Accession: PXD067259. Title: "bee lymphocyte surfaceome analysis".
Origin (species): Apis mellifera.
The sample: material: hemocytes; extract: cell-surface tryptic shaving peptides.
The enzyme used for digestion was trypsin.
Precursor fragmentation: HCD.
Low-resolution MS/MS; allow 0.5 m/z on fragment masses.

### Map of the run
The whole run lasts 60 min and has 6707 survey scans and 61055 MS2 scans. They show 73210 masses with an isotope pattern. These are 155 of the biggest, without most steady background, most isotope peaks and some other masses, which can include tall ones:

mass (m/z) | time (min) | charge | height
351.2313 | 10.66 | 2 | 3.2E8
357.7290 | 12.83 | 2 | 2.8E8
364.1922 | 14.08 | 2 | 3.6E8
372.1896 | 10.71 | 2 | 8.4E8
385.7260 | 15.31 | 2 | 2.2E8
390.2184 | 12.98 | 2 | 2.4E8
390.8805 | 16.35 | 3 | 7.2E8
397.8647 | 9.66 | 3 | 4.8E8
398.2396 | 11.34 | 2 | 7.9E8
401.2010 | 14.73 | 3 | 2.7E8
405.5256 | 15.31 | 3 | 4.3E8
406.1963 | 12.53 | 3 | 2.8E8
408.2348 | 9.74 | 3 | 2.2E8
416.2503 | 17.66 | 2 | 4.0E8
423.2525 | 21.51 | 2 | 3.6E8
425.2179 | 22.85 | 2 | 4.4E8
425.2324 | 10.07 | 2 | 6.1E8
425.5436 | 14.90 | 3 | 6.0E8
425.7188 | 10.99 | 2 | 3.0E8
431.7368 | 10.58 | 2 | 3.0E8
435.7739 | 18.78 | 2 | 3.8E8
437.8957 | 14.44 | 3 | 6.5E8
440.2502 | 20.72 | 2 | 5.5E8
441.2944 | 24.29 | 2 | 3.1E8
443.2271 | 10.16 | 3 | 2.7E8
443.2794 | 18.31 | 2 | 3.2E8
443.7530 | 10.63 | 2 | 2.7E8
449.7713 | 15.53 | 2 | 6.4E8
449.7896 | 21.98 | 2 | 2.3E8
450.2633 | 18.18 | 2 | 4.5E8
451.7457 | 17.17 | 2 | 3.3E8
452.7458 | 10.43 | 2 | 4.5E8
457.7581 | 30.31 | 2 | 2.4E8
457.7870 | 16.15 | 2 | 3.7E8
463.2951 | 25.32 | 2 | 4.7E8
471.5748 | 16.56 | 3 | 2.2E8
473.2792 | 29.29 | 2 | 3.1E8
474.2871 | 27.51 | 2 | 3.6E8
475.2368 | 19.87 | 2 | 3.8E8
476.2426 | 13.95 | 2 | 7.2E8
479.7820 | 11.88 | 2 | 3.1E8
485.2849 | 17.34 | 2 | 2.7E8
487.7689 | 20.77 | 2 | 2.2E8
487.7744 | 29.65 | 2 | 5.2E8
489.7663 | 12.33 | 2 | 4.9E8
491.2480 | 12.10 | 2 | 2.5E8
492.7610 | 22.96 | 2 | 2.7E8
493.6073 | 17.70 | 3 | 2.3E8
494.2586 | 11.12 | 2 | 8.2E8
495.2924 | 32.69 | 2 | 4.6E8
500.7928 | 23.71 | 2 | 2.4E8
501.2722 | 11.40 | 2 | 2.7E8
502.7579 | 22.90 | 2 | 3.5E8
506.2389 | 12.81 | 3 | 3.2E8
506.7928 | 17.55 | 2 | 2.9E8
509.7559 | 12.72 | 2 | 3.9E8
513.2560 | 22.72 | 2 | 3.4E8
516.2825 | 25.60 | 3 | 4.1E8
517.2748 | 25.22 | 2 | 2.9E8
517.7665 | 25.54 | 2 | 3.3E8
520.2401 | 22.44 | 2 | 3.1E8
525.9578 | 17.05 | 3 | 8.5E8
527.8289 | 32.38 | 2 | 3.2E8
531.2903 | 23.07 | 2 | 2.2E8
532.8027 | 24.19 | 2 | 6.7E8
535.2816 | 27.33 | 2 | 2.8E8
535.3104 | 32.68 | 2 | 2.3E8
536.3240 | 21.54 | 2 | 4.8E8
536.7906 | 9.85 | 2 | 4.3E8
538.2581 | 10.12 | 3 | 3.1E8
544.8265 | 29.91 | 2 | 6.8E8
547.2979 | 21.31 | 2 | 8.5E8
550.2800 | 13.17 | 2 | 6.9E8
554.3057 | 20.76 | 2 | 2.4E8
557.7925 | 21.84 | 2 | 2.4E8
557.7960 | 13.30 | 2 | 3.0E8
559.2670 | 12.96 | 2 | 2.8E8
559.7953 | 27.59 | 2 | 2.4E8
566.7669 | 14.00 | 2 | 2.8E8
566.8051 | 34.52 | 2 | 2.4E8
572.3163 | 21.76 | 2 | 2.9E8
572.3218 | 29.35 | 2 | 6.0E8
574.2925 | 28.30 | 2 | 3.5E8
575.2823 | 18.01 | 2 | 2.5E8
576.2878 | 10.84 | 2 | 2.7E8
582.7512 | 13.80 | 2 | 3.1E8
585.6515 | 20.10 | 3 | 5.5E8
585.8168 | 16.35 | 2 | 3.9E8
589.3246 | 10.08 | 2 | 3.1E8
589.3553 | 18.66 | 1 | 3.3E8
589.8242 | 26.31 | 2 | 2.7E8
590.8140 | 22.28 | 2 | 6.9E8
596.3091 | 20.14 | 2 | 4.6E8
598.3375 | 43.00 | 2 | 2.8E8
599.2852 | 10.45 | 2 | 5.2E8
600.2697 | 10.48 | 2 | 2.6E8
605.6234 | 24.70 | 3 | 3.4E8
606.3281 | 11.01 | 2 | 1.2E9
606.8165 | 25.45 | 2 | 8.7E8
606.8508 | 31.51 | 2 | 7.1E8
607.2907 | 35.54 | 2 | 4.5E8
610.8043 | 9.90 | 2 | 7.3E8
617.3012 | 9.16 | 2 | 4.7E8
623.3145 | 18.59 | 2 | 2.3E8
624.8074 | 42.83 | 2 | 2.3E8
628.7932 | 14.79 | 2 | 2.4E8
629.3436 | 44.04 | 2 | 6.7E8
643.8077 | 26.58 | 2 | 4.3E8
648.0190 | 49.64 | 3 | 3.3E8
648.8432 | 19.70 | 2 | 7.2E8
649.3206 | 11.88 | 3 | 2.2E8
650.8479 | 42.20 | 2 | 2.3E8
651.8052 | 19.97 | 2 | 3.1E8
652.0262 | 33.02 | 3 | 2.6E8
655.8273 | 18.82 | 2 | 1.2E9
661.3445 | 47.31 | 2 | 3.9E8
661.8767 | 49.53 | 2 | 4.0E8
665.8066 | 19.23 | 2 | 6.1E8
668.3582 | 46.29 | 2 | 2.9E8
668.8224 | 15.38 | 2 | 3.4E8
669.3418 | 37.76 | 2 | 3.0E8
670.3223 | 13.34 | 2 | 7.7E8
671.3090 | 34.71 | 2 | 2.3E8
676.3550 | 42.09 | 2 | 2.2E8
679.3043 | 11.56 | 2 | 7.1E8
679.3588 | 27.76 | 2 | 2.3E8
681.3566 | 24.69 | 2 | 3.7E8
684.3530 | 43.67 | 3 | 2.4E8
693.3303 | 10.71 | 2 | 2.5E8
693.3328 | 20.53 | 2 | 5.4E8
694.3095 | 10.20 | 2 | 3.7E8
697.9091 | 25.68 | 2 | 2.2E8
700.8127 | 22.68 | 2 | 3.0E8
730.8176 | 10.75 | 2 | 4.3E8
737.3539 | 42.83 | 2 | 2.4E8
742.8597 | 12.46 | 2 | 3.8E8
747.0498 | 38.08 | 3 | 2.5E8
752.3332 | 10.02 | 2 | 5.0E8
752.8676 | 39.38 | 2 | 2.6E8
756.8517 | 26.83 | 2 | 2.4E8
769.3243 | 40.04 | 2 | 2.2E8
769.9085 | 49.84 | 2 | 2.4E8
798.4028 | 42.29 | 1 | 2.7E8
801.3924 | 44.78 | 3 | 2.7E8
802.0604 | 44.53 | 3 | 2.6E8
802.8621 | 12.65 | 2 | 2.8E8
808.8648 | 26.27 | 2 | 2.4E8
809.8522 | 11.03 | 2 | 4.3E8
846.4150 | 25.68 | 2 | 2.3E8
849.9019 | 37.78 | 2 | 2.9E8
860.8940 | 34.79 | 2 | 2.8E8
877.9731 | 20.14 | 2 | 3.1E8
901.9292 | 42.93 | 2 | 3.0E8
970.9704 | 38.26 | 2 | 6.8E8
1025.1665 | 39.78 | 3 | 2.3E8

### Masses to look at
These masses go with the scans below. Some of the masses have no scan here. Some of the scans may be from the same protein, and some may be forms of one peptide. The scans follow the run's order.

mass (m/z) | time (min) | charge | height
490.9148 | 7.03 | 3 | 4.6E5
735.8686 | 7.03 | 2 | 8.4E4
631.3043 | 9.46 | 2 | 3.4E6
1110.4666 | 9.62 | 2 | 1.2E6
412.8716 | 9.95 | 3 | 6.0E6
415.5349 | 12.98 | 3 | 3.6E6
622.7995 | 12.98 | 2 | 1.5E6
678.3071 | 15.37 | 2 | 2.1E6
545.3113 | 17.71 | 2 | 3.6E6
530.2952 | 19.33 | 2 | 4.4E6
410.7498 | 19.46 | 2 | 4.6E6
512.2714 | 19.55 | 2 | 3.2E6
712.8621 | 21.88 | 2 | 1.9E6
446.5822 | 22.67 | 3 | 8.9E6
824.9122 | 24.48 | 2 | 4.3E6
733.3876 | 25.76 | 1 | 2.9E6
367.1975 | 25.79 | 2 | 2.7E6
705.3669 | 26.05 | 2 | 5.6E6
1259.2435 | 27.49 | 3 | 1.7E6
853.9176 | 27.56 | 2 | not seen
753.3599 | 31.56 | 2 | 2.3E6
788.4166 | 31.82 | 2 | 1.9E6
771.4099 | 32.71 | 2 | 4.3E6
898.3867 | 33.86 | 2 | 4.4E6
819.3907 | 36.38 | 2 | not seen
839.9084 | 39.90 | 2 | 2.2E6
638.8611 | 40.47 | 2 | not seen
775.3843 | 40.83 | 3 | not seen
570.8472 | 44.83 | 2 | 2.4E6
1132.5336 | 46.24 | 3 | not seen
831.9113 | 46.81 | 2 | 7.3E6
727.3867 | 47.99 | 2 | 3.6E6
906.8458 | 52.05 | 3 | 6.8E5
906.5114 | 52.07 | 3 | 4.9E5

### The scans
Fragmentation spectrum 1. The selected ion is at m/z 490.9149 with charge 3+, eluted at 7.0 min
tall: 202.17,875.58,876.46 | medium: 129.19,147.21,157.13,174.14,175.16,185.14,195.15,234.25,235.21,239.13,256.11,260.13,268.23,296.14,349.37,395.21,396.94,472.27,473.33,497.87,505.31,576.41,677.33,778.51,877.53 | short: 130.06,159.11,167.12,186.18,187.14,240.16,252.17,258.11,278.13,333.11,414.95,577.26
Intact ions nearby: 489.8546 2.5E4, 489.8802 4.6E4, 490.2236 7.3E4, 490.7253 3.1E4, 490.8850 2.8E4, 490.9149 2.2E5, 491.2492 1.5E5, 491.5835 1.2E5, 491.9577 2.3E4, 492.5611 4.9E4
Peak identities: y8 875.58; b2 202.17; y8+i 876.46; y1-H2O 157.13; b2-NH3 185.14; y4 505.31; y1 175.16; a2 174.14; y6 677.33; y7 778.51; y5 576.41; y2-H2O 258.11
Best candidate: SNVGTHPTTATQTR
Confidence: 99%
Lower-ranked matches: none
Source protein: Large proline-rich protein BAG6 (LOC408889, A0A7M7L5F7)

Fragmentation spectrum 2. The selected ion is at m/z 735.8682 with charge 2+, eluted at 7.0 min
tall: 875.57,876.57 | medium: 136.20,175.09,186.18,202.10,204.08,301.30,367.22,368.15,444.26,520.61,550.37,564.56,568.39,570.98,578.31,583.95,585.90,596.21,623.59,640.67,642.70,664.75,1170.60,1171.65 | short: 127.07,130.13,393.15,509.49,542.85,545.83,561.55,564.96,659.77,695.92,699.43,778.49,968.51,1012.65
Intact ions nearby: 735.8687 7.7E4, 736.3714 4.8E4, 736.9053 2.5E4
Same neutral mass as scan 1, in a different charge state and at about the same time. The peaks in common include scan 1's b2, y1, y7 and y8.
Peak identities: y8 875.57; y8+i 876.57; a6 568.39; b2 202.10; b3 301.30; y1 175.09; b6 596.21; y11(2+) 585.90; b6-H2O 578.31; y11 1170.60; y7 778.49; y9 1012.65
Best candidate: SNVGTHPTTATQTR
Confidence: 90%
Lower-ranked matches: none
Source protein: Large proline-rich protein BAG6 (LOC408889, A0A7M7L5F7)

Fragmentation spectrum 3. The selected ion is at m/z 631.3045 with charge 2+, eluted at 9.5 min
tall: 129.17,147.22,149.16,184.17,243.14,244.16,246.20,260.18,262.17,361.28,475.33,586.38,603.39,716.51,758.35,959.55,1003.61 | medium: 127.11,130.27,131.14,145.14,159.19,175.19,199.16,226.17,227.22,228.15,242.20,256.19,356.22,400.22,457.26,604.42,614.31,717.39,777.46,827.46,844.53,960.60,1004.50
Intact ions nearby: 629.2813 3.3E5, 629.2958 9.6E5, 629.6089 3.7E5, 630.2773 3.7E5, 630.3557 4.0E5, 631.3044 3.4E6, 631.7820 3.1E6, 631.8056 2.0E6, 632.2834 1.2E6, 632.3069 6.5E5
Peak identities: y2 262.17; y5 603.39; y4 475.33; y1 147.22; y6 716.51; y1-H2O 129.17; y3 361.28; b3-H2O 184.17; y8 959.55; b2 145.14; y7 844.53; y4-H2O 457.26; y5+i 604.42; b5-H2O 400.22; b2-H2O 127.11; y7-NH3 827.46; y6+i 717.39; y8+i 960.60
Best candidate: GSGTDQIQNVDK
Confidence: 99%
Lower-ranked matches: none
Source protein: LOW QUALITY PROTEIN: nidogen-2 (LOC408797, A0A7M7L2C4)

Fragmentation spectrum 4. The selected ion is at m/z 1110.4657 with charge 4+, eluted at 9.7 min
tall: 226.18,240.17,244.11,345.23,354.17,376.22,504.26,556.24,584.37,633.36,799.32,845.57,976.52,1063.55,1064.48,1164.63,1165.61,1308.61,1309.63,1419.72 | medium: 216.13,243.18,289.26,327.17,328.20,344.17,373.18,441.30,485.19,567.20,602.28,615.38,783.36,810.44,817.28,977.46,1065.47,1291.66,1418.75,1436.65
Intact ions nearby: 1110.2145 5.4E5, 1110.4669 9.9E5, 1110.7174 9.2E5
Peak identities: b6-H2O 584.37; y12 1308.61; y3 376.22; y8 976.52; y4 504.26; y9 1063.55; y5 633.36; b8 845.57; y10 1164.63; y10+i 1165.61; y13 1436.65; y2 289.26; b6 602.28; y8+i 977.46
Best candidate: SANETVNEENQSDPQQSQESQQAQSEQQGSTSNNDEQSNR selected as M+1
Confidence: 75%
Lower-ranked matches: SANETVNEENQSDPQQSQESQQAQSEQQGSTSN(deam)NDEQSNR (5%); anything else (20%)
The extra dalton could be deamidation or an isotope peak.
Source protein: Large proline-rich protein BAG6 (LOC408889, A0A7M7L5F7)

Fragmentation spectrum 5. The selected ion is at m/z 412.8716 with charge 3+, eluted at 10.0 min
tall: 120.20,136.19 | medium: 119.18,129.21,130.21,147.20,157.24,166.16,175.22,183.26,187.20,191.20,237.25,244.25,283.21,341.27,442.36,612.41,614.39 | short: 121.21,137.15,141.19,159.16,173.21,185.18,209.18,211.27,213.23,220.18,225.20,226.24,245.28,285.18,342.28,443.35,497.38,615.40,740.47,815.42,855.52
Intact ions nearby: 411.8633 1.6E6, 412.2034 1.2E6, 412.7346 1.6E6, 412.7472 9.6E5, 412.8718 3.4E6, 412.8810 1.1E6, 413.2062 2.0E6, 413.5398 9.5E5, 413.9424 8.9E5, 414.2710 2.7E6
Peak identities: Y immonium 136.19; F immonium 120.20; y2 244.25; y1 147.20; y1-H2O 129.21; a2 283.21; y5 612.41; y3 341.27; y6 or b6 740.47; y7 855.52
Best candidate: YFADQDRPPK
Confidence: 95%
Lower-ranked matches: none
Source protein: Large proline-rich protein BAG6 (LOC408889, A0A7M7L5F7)

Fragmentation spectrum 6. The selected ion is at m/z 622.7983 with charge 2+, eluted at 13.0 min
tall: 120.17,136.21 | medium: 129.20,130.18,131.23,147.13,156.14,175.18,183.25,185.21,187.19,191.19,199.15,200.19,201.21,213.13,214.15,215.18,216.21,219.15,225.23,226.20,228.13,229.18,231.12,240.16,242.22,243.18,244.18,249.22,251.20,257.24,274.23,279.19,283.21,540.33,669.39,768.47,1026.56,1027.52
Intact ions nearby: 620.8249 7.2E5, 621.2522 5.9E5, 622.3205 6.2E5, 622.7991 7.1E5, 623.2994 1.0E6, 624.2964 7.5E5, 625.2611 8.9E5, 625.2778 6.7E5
Peak identities: b2 219.15; b2-H2O 201.21; a2 191.19; y6 768.47; y4 540.33; y5 669.39; y1 175.18; y2 274.23; y2-NH3 257.24; y8 1026.56
Best candidate: FAEEVEHEVR
Confidence: 99%
Lower-ranked matches: none
Source protein: Complex III assembly factor LYRM7 isoform X1 (726662, A0A7M7GSW9)

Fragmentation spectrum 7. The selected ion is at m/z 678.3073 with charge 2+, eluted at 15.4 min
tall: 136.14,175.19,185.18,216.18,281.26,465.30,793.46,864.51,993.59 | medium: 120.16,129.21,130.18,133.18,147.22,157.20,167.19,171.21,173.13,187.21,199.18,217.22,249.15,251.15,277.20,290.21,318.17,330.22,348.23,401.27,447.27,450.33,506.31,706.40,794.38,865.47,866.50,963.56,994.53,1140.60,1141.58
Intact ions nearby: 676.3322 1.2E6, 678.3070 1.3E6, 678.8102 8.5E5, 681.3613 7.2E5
Peak identities: b2 216.18; y1 175.19; y8 864.51; y7 793.46; y9 993.59; F immonium 120.16; y8+i 865.47; y10 1140.60; b2-NH3 199.18; y4 506.31; y3-H2O 401.27; y6 706.40; y10+i 1141.58; y7+i 794.38; y1-H2O 157.20; y9+i 994.53; y2 290.21
Best candidate: TNFEASSLSEDR
Confidence: 99%
Lower-ranked matches: none
Source protein: Large proline-rich protein BAG6 (LOC408889, A0A7M7L5F7)

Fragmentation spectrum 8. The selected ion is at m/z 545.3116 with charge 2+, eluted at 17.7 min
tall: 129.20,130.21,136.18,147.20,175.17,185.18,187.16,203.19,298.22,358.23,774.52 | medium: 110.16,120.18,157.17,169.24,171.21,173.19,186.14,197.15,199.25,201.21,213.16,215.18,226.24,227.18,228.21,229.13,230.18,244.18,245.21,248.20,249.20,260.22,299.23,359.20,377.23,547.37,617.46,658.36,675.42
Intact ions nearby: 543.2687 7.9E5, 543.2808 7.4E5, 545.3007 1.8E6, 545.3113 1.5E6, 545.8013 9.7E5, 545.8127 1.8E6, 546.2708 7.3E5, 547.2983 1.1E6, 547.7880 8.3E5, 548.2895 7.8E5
Peak identities: a2 175.17; b2-H2O 185.18; y1-H2O 129.20; y1 147.20; y7 774.52; b2 203.19; b3-H2O 298.22; y6 675.42; y2 248.20; y5 547.37; y6-NH3 658.36; y3 377.23
Best candidate: TTIVQAVETK
Confidence: 99%
Lower-ranked matches: none
Source protein: Complex III assembly factor LYRM7 isoform X1 (726662, A0A7M7GSW9)

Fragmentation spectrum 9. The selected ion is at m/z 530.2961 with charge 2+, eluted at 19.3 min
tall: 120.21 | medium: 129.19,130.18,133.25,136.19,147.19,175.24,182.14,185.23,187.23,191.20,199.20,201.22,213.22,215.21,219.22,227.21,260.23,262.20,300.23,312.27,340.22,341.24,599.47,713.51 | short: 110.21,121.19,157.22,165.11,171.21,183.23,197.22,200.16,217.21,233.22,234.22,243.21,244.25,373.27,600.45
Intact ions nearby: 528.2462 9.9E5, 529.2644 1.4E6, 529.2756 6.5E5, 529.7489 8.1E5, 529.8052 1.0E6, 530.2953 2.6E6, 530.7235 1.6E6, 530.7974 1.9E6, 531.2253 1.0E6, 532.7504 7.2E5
Peak identities: a2 191.20; y5 599.47; y1 147.19; b2 219.22; y6 713.51; y1-NH3 130.18; y1-H2O 129.19; b2-H2O 201.22; y5(2+) 300.23; y2 260.23; y3 373.27; y2-NH3 243.21; y5+i 600.45
Best candidate: FAQNPELLK
Confidence: 99%
Lower-ranked matches: none
Source protein: Uncharacterized protein LOC413618 (413618, A0A7M7R749)

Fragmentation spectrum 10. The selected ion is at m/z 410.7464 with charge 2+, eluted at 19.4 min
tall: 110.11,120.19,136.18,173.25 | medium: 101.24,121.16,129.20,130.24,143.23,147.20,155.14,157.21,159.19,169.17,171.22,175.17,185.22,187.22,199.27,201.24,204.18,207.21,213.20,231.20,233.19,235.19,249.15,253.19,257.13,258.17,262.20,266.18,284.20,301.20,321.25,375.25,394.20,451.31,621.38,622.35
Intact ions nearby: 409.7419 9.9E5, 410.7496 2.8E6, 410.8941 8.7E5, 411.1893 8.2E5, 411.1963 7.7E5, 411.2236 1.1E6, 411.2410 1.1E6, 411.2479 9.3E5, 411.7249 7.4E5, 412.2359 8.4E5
Peak identities: -
Best candidate: no reliable match

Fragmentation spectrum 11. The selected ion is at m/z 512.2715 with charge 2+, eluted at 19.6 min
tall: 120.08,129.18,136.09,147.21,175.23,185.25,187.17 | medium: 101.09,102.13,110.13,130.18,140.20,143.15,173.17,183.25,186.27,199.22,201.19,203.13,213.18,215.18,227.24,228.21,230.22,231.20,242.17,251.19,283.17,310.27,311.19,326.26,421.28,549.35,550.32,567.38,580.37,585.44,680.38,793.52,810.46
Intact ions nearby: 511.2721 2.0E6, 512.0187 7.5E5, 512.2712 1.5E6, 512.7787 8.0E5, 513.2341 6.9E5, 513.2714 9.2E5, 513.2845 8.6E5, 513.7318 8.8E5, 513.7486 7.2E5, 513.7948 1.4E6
Peak identities: Y immonium 136.09; y1 147.21; y1-H2O 129.18; b5 585.44; y2 310.27; b2-H2O 213.18; y4-NH3 550.32; a2 203.13; y5 680.38; b2 231.20; y3-H2O 421.28; y4 567.38; y6 793.52; b3-H2O 326.26; y4-H2O 549.35
Best candidate: ETLLQEYK
Confidence: 99%
Lower-ranked matches: none
Source protein: Nucleolar protein 14 homolog (413720, A0A7M7R8G8)

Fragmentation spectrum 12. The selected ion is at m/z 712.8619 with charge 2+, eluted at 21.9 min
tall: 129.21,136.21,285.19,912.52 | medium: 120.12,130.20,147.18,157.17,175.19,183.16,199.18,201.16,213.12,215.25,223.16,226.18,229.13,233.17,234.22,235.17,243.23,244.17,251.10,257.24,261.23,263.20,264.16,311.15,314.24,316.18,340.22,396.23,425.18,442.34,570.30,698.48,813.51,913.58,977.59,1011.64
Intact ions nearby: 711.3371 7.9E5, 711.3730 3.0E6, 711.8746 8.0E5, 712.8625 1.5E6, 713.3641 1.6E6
Peak identities: y8 912.52; y4 442.34; b3-H2O 396.23; y7 813.51; y1-H2O 157.17; y6 698.48; b2-H2O 233.17; b2 251.10; y1 175.19; y9 1011.64; y8+i 913.58; a2 223.16; y5 570.30; y2-NH3 215.25
Best candidate: YSYVVDQQPIGR
Confidence: 99%
Lower-ranked matches: none
Source protein: G protein-coupled receptor kinase (410632, A0A7M7TF42)

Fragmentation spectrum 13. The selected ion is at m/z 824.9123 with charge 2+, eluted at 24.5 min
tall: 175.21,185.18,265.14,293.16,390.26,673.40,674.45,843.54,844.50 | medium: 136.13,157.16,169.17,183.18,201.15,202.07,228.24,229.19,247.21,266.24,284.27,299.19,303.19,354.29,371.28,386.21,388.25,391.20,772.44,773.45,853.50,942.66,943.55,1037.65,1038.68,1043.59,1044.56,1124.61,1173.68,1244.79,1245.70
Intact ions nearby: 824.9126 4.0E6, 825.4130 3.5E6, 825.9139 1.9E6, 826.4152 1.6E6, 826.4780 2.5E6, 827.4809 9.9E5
Peak identities: y6 673.40; y3 390.26; b2 293.16; y8 843.54; a2 265.14; y1 175.21; b3-H2O 388.25; Y immonium 136.13; y7 772.44; y1-H2O 157.16; y9 942.66; y10 1043.59; y3+i 391.20; y2 303.19
Best candidate: EYIAETVAVPADSQR
Confidence: 99%
Lower-ranked matches: none
Source protein: Large proline-rich protein BAG6 (LOC408889, A0A7M7L5F7)

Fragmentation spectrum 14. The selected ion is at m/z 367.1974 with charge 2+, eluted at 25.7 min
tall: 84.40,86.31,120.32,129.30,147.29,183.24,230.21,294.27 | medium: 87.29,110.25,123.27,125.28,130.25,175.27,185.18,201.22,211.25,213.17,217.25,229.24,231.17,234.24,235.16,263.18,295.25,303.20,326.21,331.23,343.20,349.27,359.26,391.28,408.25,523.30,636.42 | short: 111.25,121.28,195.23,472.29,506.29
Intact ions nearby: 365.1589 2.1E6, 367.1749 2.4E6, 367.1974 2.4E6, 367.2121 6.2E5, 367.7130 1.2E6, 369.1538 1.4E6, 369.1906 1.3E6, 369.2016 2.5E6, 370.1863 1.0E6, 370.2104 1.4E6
Peak identities: F immonium 120.32; a2 183.24; L/I immonium 86.31; y1 147.29; y2 294.27; b3 326.21; y4 408.25; y5 523.30; y6 636.42; b2 211.25; y4-NH3 391.28; y5-NH3 506.29
Best candidate: PIDGGFK
Confidence: 99%
Lower-ranked matches: none
Source protein: F-BAR domain only protein 2 isoform X1 (552221, A0A7M7LPW6)

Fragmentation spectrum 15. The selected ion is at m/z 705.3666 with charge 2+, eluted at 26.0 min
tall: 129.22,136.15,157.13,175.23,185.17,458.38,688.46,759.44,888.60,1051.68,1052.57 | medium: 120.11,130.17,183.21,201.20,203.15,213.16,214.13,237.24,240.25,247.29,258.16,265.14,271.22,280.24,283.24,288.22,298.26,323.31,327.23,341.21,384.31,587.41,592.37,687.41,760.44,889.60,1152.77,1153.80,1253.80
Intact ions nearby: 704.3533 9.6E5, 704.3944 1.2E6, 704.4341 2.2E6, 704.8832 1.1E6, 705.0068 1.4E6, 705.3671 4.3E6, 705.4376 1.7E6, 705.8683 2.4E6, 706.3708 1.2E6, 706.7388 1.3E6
Peak identities: y8 888.60; a2 129.22; y1 175.23; Y immonium 136.15; y6 688.46; y7 759.44; y4 458.38; y9 1051.68; b2 157.13; y9+i 1052.57; y8+i 889.60; y7+i 760.44; b4-H2O 341.21; b3 258.16; y10 1152.77; y2 288.22; y10+i 1153.80; b3-H2O 240.25; y5 587.41; y2-NH3 271.22; y11 1253.80; y3-NH3 384.31
Best candidate: GVTTYEATEGIIR
Confidence: 99%
Lower-ranked matches: none
Source protein: LOW QUALITY PROTEIN: nidogen-2 (LOC408797, A0A7M7L2C4)

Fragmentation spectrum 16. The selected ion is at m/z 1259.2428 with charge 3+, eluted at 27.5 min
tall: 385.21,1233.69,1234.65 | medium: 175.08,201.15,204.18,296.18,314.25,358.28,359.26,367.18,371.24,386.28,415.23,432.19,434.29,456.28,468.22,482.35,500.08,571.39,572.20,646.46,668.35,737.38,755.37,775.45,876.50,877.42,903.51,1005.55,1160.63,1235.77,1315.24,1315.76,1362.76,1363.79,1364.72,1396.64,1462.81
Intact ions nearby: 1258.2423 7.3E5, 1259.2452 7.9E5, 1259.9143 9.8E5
Peak identities: y10 1233.69; y10+i 1234.65; y7 876.50; y24(2+) 1363.79; y11 1362.76; y5 646.46; y15(2+) 903.51; y3 432.19; b5-H2O 482.35; b8-H2O 755.37; y1 175.08; b4 371.24; b6 571.39; y3-NH3 415.23; y6 775.45; y7+i 877.42; y8 1005.55; b5 500.08
Best candidate: DAPSEATTVSSVPAHQSSQSQSEVEPMETETIQER selected as M+3
Confidence: 70%
Lower-ranked matches: DAPSEATTVSSVPAHQ(deam)SSQSQSEVEPMETETIQER selected as M+2 (10%); DAPSEATTVSSVPAHQSSQ(deam)SQSEVEPMETETIQER selected as M+2 (5%); anything else (15%)
The extra dalton could be deamidation or an isotope peak.
Source protein: Large proline-rich protein BAG6 (LOC408889, A0A7M7L5F7)

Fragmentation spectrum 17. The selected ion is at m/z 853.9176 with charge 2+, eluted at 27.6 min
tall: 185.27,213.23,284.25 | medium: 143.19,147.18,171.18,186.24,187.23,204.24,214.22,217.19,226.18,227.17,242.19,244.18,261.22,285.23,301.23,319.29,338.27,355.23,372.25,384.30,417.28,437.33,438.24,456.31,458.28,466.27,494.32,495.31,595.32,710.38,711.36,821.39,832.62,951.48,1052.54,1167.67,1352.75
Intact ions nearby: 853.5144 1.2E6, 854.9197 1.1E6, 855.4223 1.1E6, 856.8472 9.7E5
Peak identities: a2 185.27; b2 213.23; b3 284.25; y2 204.24; y6 710.38; y4 466.27; y3 319.29; y5 595.32; b4 355.23; y7-NH3 821.39; b4-NH3 338.27; a5 384.30; y9 1052.54; y1 147.18; y10 1167.67; y6+i 711.36; y8 951.48; y12 1352.75; y3-H2O 301.23
Best candidate: IVAAGQDTLQDEFDGK
Confidence: 99%
Lower-ranked matches: none
Source protein: Uncharacterized protein LOC413618 (413618, A0A7M7R749)

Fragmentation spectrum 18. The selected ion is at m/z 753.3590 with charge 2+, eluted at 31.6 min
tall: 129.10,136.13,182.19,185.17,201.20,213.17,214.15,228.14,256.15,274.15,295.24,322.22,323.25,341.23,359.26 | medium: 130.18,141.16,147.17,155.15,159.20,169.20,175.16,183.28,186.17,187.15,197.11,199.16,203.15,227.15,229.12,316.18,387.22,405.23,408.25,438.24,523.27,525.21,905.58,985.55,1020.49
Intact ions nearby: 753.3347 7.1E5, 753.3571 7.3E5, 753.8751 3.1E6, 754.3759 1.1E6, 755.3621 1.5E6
Peak identities: b3 274.15; b3-H2O 256.15; y1-H2O 129.10; a4 359.26; y8 905.58; y9 1020.49; y3 408.25; b4 387.22; b2 159.20; y1 147.17; y4 523.27; b2-H2O 141.16
Best candidate: ASDLVDGPLDDNFK
Confidence: 99%
Lower-ranked matches: none
Source protein: Nucleolar protein 14 homolog (413720, A0A7M7R8G8)

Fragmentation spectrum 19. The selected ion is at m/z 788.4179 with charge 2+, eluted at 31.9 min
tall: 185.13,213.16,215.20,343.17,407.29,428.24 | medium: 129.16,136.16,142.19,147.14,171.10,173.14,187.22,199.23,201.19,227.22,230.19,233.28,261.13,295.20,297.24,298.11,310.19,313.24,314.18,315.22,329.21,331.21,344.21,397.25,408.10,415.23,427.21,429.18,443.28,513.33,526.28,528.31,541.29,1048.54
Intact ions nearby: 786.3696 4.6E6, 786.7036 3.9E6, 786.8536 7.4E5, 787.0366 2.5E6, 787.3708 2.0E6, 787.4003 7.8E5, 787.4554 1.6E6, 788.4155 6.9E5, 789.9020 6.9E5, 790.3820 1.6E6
Peak identities: y3 407.29; b2 215.20; a2 187.22; y2 310.19; Y immonium 136.16; y1 147.14; b4 427.21; y9 1048.54; b5 528.31; y1-H2O 129.16; b3-NH3 295.20; y3+i 408.10
Best candidate: ITPDTTLVDNVPYK
Confidence: 90%
Lower-ranked matches: none
Source protein: Complex III assembly factor LYRM7 isoform X1 (726662, A0A7M7GSW9)

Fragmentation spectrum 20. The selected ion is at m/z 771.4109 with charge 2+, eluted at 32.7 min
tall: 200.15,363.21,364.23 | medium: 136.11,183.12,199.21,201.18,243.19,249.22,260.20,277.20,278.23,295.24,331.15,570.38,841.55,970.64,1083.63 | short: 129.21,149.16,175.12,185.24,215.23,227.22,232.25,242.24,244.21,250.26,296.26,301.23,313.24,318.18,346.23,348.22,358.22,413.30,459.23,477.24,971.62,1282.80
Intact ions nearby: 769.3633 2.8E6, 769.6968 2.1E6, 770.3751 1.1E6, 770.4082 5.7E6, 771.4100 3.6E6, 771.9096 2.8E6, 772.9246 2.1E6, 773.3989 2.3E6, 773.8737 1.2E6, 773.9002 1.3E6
Peak identities: b2 260.20; y9 970.64; y8 841.55; y5 570.38; b3 331.15; b2-NH3 243.19; y10 1083.63; y1 175.12; b4 459.23; b3-H2O 313.24; y9+i 971.62; y2 232.25; b2-H2O 242.24; y2-NH3 215.23
Best candidate: MQAQIEGTLPQLGR
Confidence: 99%
Lower-ranked matches: none
Source protein: LOW QUALITY PROTEIN: nidogen-2 (LOC408797, A0A7M7L2C4)

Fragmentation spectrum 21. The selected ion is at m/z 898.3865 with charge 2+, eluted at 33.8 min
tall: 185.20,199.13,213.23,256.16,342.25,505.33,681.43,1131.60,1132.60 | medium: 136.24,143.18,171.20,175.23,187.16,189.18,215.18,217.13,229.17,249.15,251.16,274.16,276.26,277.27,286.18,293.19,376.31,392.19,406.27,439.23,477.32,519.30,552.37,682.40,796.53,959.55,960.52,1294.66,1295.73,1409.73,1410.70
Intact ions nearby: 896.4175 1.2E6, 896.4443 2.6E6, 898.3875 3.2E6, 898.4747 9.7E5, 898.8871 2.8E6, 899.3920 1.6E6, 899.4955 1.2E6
Peak identities: b3-H2O 256.16; y9 1131.60; b2-H2O 199.13; y9+i 1132.60; y5 681.43; y11 1409.73; y7 959.55; y10 1294.66; y11+i 1410.70; Y immonium 136.24; y7+i 960.52; y1 175.23; y4 552.37; b3 274.16; y10+i 1295.73; a2 189.18; y5+i 682.40; b2 217.13; y3 439.23; y2 276.26; y6 796.53
Best candidate: DTGLDYGDYDELYTR
Confidence: 99%
Lower-ranked matches: none
Source protein: LOW QUALITY PROTEIN: nidogen-2 (LOC408797, A0A7M7L2C4)

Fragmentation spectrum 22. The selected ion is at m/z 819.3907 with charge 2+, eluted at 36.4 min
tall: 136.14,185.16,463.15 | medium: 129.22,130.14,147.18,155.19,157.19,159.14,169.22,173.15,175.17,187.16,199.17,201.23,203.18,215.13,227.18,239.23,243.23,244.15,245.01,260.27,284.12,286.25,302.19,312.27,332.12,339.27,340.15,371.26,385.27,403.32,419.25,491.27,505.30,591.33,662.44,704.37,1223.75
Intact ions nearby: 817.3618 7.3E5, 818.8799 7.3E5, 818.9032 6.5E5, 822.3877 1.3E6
Peak identities: b2 185.16; y6 662.44; b3 284.12; y1 147.18; a2 157.19; y1-NH3 130.14; y1-H2O 129.22; y11 1223.75; y2 260.27; y3-H2O 371.26; y5 591.33; y2-NH3 243.23
Best candidate: LAVMTAEEMASDEIK
Confidence: 99%
Lower-ranked matches: none
Source protein: Transcription elongation factor (107963960, A0A7M7GYX0)

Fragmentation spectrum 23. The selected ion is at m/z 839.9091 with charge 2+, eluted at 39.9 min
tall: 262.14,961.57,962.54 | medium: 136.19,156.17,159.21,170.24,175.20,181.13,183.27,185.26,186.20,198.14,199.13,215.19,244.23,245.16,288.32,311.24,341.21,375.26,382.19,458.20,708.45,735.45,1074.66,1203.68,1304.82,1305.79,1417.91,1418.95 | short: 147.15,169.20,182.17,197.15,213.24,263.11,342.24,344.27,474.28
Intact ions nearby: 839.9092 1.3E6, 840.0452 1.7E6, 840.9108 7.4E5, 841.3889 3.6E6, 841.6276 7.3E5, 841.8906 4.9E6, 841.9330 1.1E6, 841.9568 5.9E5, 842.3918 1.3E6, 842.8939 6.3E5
Peak identities: y8 961.57; b2 262.14; y8+i 962.54; y11 1304.82; y9 1074.66; b3 375.26; y12 1417.91; b2-H2O 244.23; y1 175.20; y2 288.32; y10 1203.68; b4-H2O 458.20; y11+i 1305.79; y6 735.45; y12+i 1418.95; y4 474.28
Best candidate: NM(ox)LTEIPENFGELR
Confidence: 99%
Lower-ranked matches: none
Source protein: Leucine-rich repeat-containing protein 59 isoform X1 (102654555, A0A7M7H1Q5)

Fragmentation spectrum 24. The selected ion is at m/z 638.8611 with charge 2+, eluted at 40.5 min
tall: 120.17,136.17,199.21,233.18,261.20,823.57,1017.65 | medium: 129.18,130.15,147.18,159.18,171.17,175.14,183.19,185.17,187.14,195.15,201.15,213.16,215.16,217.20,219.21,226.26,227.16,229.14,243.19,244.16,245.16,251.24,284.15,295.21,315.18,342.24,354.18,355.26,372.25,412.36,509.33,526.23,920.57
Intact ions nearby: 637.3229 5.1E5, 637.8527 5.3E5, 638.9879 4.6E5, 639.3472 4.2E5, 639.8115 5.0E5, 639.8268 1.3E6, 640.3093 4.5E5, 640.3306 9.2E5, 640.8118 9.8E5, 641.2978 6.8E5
Peak identities: -
Best candidate: not identified

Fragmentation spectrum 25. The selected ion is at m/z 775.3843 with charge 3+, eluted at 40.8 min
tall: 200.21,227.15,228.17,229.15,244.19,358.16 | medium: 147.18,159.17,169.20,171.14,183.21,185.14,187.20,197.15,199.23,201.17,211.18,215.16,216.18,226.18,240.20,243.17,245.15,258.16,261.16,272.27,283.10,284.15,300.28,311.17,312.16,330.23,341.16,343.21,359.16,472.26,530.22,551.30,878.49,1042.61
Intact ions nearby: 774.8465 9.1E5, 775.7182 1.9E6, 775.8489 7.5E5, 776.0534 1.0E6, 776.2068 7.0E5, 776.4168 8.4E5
Peak identities: b2 244.19; b3 358.16; b2-H2O 226.18; a3 330.23; b3-NH3 341.16; y1 147.18; y9 1042.61; y2-H2O 258.16
Best candidate: DQNINLDEINITHLGTEQEK
Confidence: 60%
Lower-ranked matches: anything else (40%)
Source protein: TP53-regulated inhibitor of apoptosis 1 isoform X1 (100578534, A0A7M7LTM1), if the peptide is right

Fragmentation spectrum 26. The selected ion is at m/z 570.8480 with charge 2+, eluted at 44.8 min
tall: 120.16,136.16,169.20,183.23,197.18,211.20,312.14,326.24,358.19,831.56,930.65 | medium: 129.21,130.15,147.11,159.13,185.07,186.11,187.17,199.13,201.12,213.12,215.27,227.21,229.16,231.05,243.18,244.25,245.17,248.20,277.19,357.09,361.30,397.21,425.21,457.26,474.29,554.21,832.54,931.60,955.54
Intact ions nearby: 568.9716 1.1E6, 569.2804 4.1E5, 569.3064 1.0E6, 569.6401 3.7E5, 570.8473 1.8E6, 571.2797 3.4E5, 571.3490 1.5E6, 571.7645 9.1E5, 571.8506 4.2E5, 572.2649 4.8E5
Peak identities: y7 831.56; b2 211.20; a2 183.23; y8 930.65; b4 425.21; y1-NH3 130.15; y1-H2O 129.21; y7+i 832.54; y2 248.20; y1 147.11; y4 474.29; y3 361.30; y8+i 931.60
Best candidate: LPVDLELLTK
Confidence: 99%
Lower-ranked matches: none
Source protein: Transcription elongation factor (107963960, A0A7M7GYX0)

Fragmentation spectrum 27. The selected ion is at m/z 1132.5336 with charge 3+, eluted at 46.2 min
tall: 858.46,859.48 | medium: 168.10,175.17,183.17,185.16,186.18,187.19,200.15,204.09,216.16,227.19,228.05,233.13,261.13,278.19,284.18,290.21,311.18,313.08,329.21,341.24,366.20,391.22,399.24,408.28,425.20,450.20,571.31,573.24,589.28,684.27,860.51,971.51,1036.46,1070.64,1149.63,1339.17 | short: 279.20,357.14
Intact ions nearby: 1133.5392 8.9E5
Peak identities: y8 858.46; y8+i 859.48; b2 278.19; y1 175.17; b3 391.22; y9 971.51; b5-NH3 589.28; y2 290.21; y11(2+) 571.31; y5 573.24; b2-NH3 261.13; y10 1070.64
Best candidate: YNLNTLPAGSAGVDDHEIADEAAVIPGMGPEDR selected as M+1
Confidence: 90%
Lower-ranked matches: none
Source protein: Uncharacterized protein LOC413618 (413618, A0A7M7R749)

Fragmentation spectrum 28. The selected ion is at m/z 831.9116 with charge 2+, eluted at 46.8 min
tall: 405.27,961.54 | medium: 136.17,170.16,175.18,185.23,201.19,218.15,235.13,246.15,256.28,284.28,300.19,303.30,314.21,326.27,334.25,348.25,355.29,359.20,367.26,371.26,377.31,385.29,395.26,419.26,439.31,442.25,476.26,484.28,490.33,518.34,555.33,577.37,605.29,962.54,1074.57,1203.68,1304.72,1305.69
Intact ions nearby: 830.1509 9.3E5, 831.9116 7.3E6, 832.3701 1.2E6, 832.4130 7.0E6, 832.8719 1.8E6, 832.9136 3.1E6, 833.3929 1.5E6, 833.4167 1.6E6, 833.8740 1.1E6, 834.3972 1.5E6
Compared with scan 23, this peptide measures about 15.99 Da lighter. Recurring here: that scan's y1, y8, y9, y10 and y11. Moved by the same mass: that scan's b2 to 246.15, b3 to 359.20.
Peak identities: y8 961.54; y8+i 962.54; a2 218.15; b3 359.20; b2 246.15; b4-H2O 442.25; y11 1304.72; y9 1074.57; y1 175.18; y10 1203.68; y11+i 1305.69
Best candidate: NMLTEIPENFGELR
Confidence: 90%
Lower-ranked matches: none
Source protein: Leucine-rich repeat-containing protein 59 isoform X1 (102654555, A0A7M7H1Q5)

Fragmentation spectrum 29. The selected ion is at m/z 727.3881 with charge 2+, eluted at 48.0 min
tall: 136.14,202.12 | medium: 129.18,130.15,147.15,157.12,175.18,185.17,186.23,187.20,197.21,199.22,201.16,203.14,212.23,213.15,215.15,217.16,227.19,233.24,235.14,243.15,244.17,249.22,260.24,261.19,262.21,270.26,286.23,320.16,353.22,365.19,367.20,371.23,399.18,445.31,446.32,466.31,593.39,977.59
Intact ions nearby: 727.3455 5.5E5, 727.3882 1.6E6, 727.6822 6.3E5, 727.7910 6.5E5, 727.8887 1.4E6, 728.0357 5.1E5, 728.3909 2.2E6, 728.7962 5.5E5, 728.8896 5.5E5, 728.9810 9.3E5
Peak identities: b2 202.12; Y immonium 136.14; b3 365.19; y4 445.31; b2-NH3 185.17; y1-H2O 129.18; y1 147.15; y2 260.24; y2-NH3 243.15; y3-NH3 371.23
Best candidate: SNYLGLDVFGQLK
Confidence: 90%
Lower-ranked matches: none
Source protein: LOW QUALITY PROTEIN: nidogen-2 (LOC408797, A0A7M7L2C4)

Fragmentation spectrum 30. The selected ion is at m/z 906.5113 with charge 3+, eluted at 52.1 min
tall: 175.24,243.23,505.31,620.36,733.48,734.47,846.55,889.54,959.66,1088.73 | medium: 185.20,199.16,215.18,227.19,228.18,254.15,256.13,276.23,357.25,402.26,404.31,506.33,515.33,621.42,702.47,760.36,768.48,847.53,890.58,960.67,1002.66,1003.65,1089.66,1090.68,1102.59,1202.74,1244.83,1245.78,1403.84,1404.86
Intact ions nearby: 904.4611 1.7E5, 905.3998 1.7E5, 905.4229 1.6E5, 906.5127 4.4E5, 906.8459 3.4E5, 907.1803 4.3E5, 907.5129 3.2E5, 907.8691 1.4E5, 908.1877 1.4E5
Peak identities: y6 733.48; y4 505.31; y7 846.55; y5 620.36; y9 1088.73; y6+i 734.47; y8 959.66; y1 175.24; y7+i 847.53; b5 515.33; b7 768.48; y9+i 1089.66; y19(2+) 1102.59; b4 402.26; y5+i 621.42; b13(2+) 702.47; y8+i 960.67; b13 1403.84; b13+i 1404.86; y2 276.23; y3 404.31; y4+i 506.33
Best candidate: SSVQLPRPPQLAELLELLLDTQTR
Confidence: 99%
Lower-ranked matches: none
Source protein: Large proline-rich protein BAG6 (LOC408889, A0A7M7L5F7)

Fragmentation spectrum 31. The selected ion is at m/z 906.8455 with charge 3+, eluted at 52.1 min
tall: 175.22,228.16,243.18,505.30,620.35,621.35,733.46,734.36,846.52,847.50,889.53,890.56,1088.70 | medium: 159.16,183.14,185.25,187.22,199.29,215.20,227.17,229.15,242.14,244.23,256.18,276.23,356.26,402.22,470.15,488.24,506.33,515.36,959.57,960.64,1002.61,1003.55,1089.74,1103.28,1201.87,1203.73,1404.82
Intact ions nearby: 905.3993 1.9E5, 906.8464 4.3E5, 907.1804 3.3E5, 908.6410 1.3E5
Peak identities: y5 620.35; y4 505.30; y6 733.46; y9 1088.70; y7 846.52; y1 175.22; y5+i 621.35; y8 959.57; y4+i 506.33; y9+i 1089.74; b5 515.36; b3-H2O 256.18; y2 276.23; b4 402.22; y4-NH3 488.24; y10 1201.87; b11 1203.73
Best candidate: SSVQLPRPPQLAELLELLLDTQTR selected as M+1
Confidence: 99%
Lower-ranked matches: none
Source protein: Large proline-rich protein BAG6 (LOC408889, A0A7M7L5F7)

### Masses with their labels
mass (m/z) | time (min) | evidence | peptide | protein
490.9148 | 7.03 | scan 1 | SNVGTHPTTATQTR | Large proline-rich protein BAG6 (A0A7M7L5F7)
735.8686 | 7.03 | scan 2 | SNVGTHPTTATQTR | Large proline-rich protein BAG6 (A0A7M7L5F7)
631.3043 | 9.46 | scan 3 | GSGTDQIQNVDK | LOW QUALITY PROTEIN: nidogen-2 (A0A7M7L2C4)
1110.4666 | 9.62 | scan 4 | SANETVNEENQSDPQQSQESQQAQSEQQGSTSNNDEQSNR selected as M+1 (uncertain) | Large proline-rich protein BAG6 (A0A7M7L5F7)
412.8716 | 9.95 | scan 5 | YFADQDRPPK | Large proline-rich protein BAG6 (A0A7M7L5F7)
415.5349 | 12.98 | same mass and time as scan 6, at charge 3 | FAEEVEHEVR | Complex III assembly factor LYRM7 isoform X1 (A0A7M7GSW9)
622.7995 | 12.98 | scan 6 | FAEEVEHEVR | Complex III assembly factor LYRM7 isoform X1 (A0A7M7GSW9)
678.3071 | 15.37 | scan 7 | TNFEASSLSEDR | Large proline-rich protein BAG6 (A0A7M7L5F7)
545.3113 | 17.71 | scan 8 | TTIVQAVETK | Complex III assembly factor LYRM7 isoform X1 (A0A7M7GSW9)
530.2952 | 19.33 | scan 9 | FAQNPELLK | Uncharacterized protein LOC413618 (A0A7M7R749)
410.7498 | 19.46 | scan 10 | not assigned | -
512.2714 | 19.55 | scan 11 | ETLLQEYK | Nucleolar protein 14 homolog (A0A7M7R8G8)
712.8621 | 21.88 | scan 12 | YSYVVDQQPIGR | G protein-coupled receptor kinase (A0A7M7TF42)
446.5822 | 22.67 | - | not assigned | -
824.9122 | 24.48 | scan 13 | EYIAETVAVPADSQR | Large proline-rich protein BAG6 (A0A7M7L5F7)
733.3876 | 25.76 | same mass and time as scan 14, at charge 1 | PIDGGFK | F-BAR domain only protein 2 isoform X1 (A0A7M7LPW6)
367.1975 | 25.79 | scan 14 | PIDGGFK | F-BAR domain only protein 2 isoform X1 (A0A7M7LPW6)
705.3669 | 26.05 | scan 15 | GVTTYEATEGIIR | LOW QUALITY PROTEIN: nidogen-2 (A0A7M7L2C4)
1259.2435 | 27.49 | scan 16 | DAPSEATTVSSVPAHQSSQSQSEVEPMETETIQER selected as M+3 (uncertain) | Large proline-rich protein BAG6 (A0A7M7L5F7)
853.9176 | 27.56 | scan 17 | IVAAGQDTLQDEFDGK | Uncharacterized protein LOC413618 (A0A7M7R749)
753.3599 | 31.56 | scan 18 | ASDLVDGPLDDNFK | Nucleolar protein 14 homolog (A0A7M7R8G8)
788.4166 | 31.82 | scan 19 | ITPDTTLVDNVPYK | Complex III assembly factor LYRM7 isoform X1 (A0A7M7GSW9)
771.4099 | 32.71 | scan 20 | MQAQIEGTLPQLGR | LOW QUALITY PROTEIN: nidogen-2 (A0A7M7L2C4)
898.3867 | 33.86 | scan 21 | DTGLDYGDYDELYTR | LOW QUALITY PROTEIN: nidogen-2 (A0A7M7L2C4)
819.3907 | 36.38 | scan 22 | LAVMTAEEMASDEIK | Transcription elongation factor (A0A7M7GYX0)
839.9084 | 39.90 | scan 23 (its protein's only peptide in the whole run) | NM(ox)LTEIPENFGELR | Leucine-rich repeat-containing protein 59 isoform X1 (A0A7M7H1Q5) (rests on one peptide)
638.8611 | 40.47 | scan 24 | not assigned | -
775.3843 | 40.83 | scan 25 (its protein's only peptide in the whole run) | DQNINLDEINITHLGTEQEK (uncertain) | TP53-regulated inhibitor of apoptosis 1 isoform X1 (A0A7M7LTM1), if the peptide is right (rests on one peptide)
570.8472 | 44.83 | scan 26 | LPVDLELLTK | Transcription elongation factor (A0A7M7GYX0)
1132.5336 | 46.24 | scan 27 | YNLNTLPAGSAGVDDHEIADEAAVIPGMGPEDR selected as M+1 | Uncharacterized protein LOC413618 (A0A7M7R749)
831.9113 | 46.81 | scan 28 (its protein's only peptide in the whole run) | NMLTEIPENFGELR | Leucine-rich repeat-containing protein 59 isoform X1 (A0A7M7H1Q5) (rests on one peptide)
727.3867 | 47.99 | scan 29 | SNYLGLDVFGQLK | LOW QUALITY PROTEIN: nidogen-2 (A0A7M7L2C4)
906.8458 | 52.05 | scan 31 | SSVQLPRPPQLAELLELLLDTQTR selected as M+1 | Large proline-rich protein BAG6 (A0A7M7L5F7)
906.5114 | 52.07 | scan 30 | SSVQLPRPPQLAELLELLLDTQTR | Large proline-rich protein BAG6 (A0A7M7L5F7)

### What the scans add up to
- Scans 1, 2, 4, 5, 7, 13, 16, 30 and 31: 7 peptides of Large proline-rich protein BAG6 (LOC408889, A0A7M7L5F7). These scans cover residues 30-44, 250-289, 291-314, 595-608, 1038-1084 and 1230-1239 of its 1239 residues.
- Scans 3, 15, 20, 21 and 29: 5 peptides of LOW QUALITY PROTEIN: nidogen-2 (LOC408797, A0A7M7L2C4). These scans cover residues 315-326, 506-547 and 604-616 of its 1454 residues.
- Scans 6, 8 and 19: 3 peptides of Complex III assembly factor LYRM7 isoform X1 (726662, A0A7M7GSW9). These scans cover residues 60-79 and 87-100 of its 122 residues.
- Scans 9, 17 and 27: 3 peptides of Uncharacterized protein LOC413618 (413618, A0A7M7R749). These scans cover residues 71-86, 455-487 and 654-662 of its 1055 residues.
- Scans 11 and 18: 2 peptides of Nucleolar protein 14 homolog (413720, A0A7M7R8G8). These scans cover residues 64-71 and 719-732 of its 902 residues.
- Scans 22 and 26: 2 peptides of Transcription elongation factor (107963960, A0A7M7GYX0). These scans cover residues 38-47 and 231-245 of its 312 residues.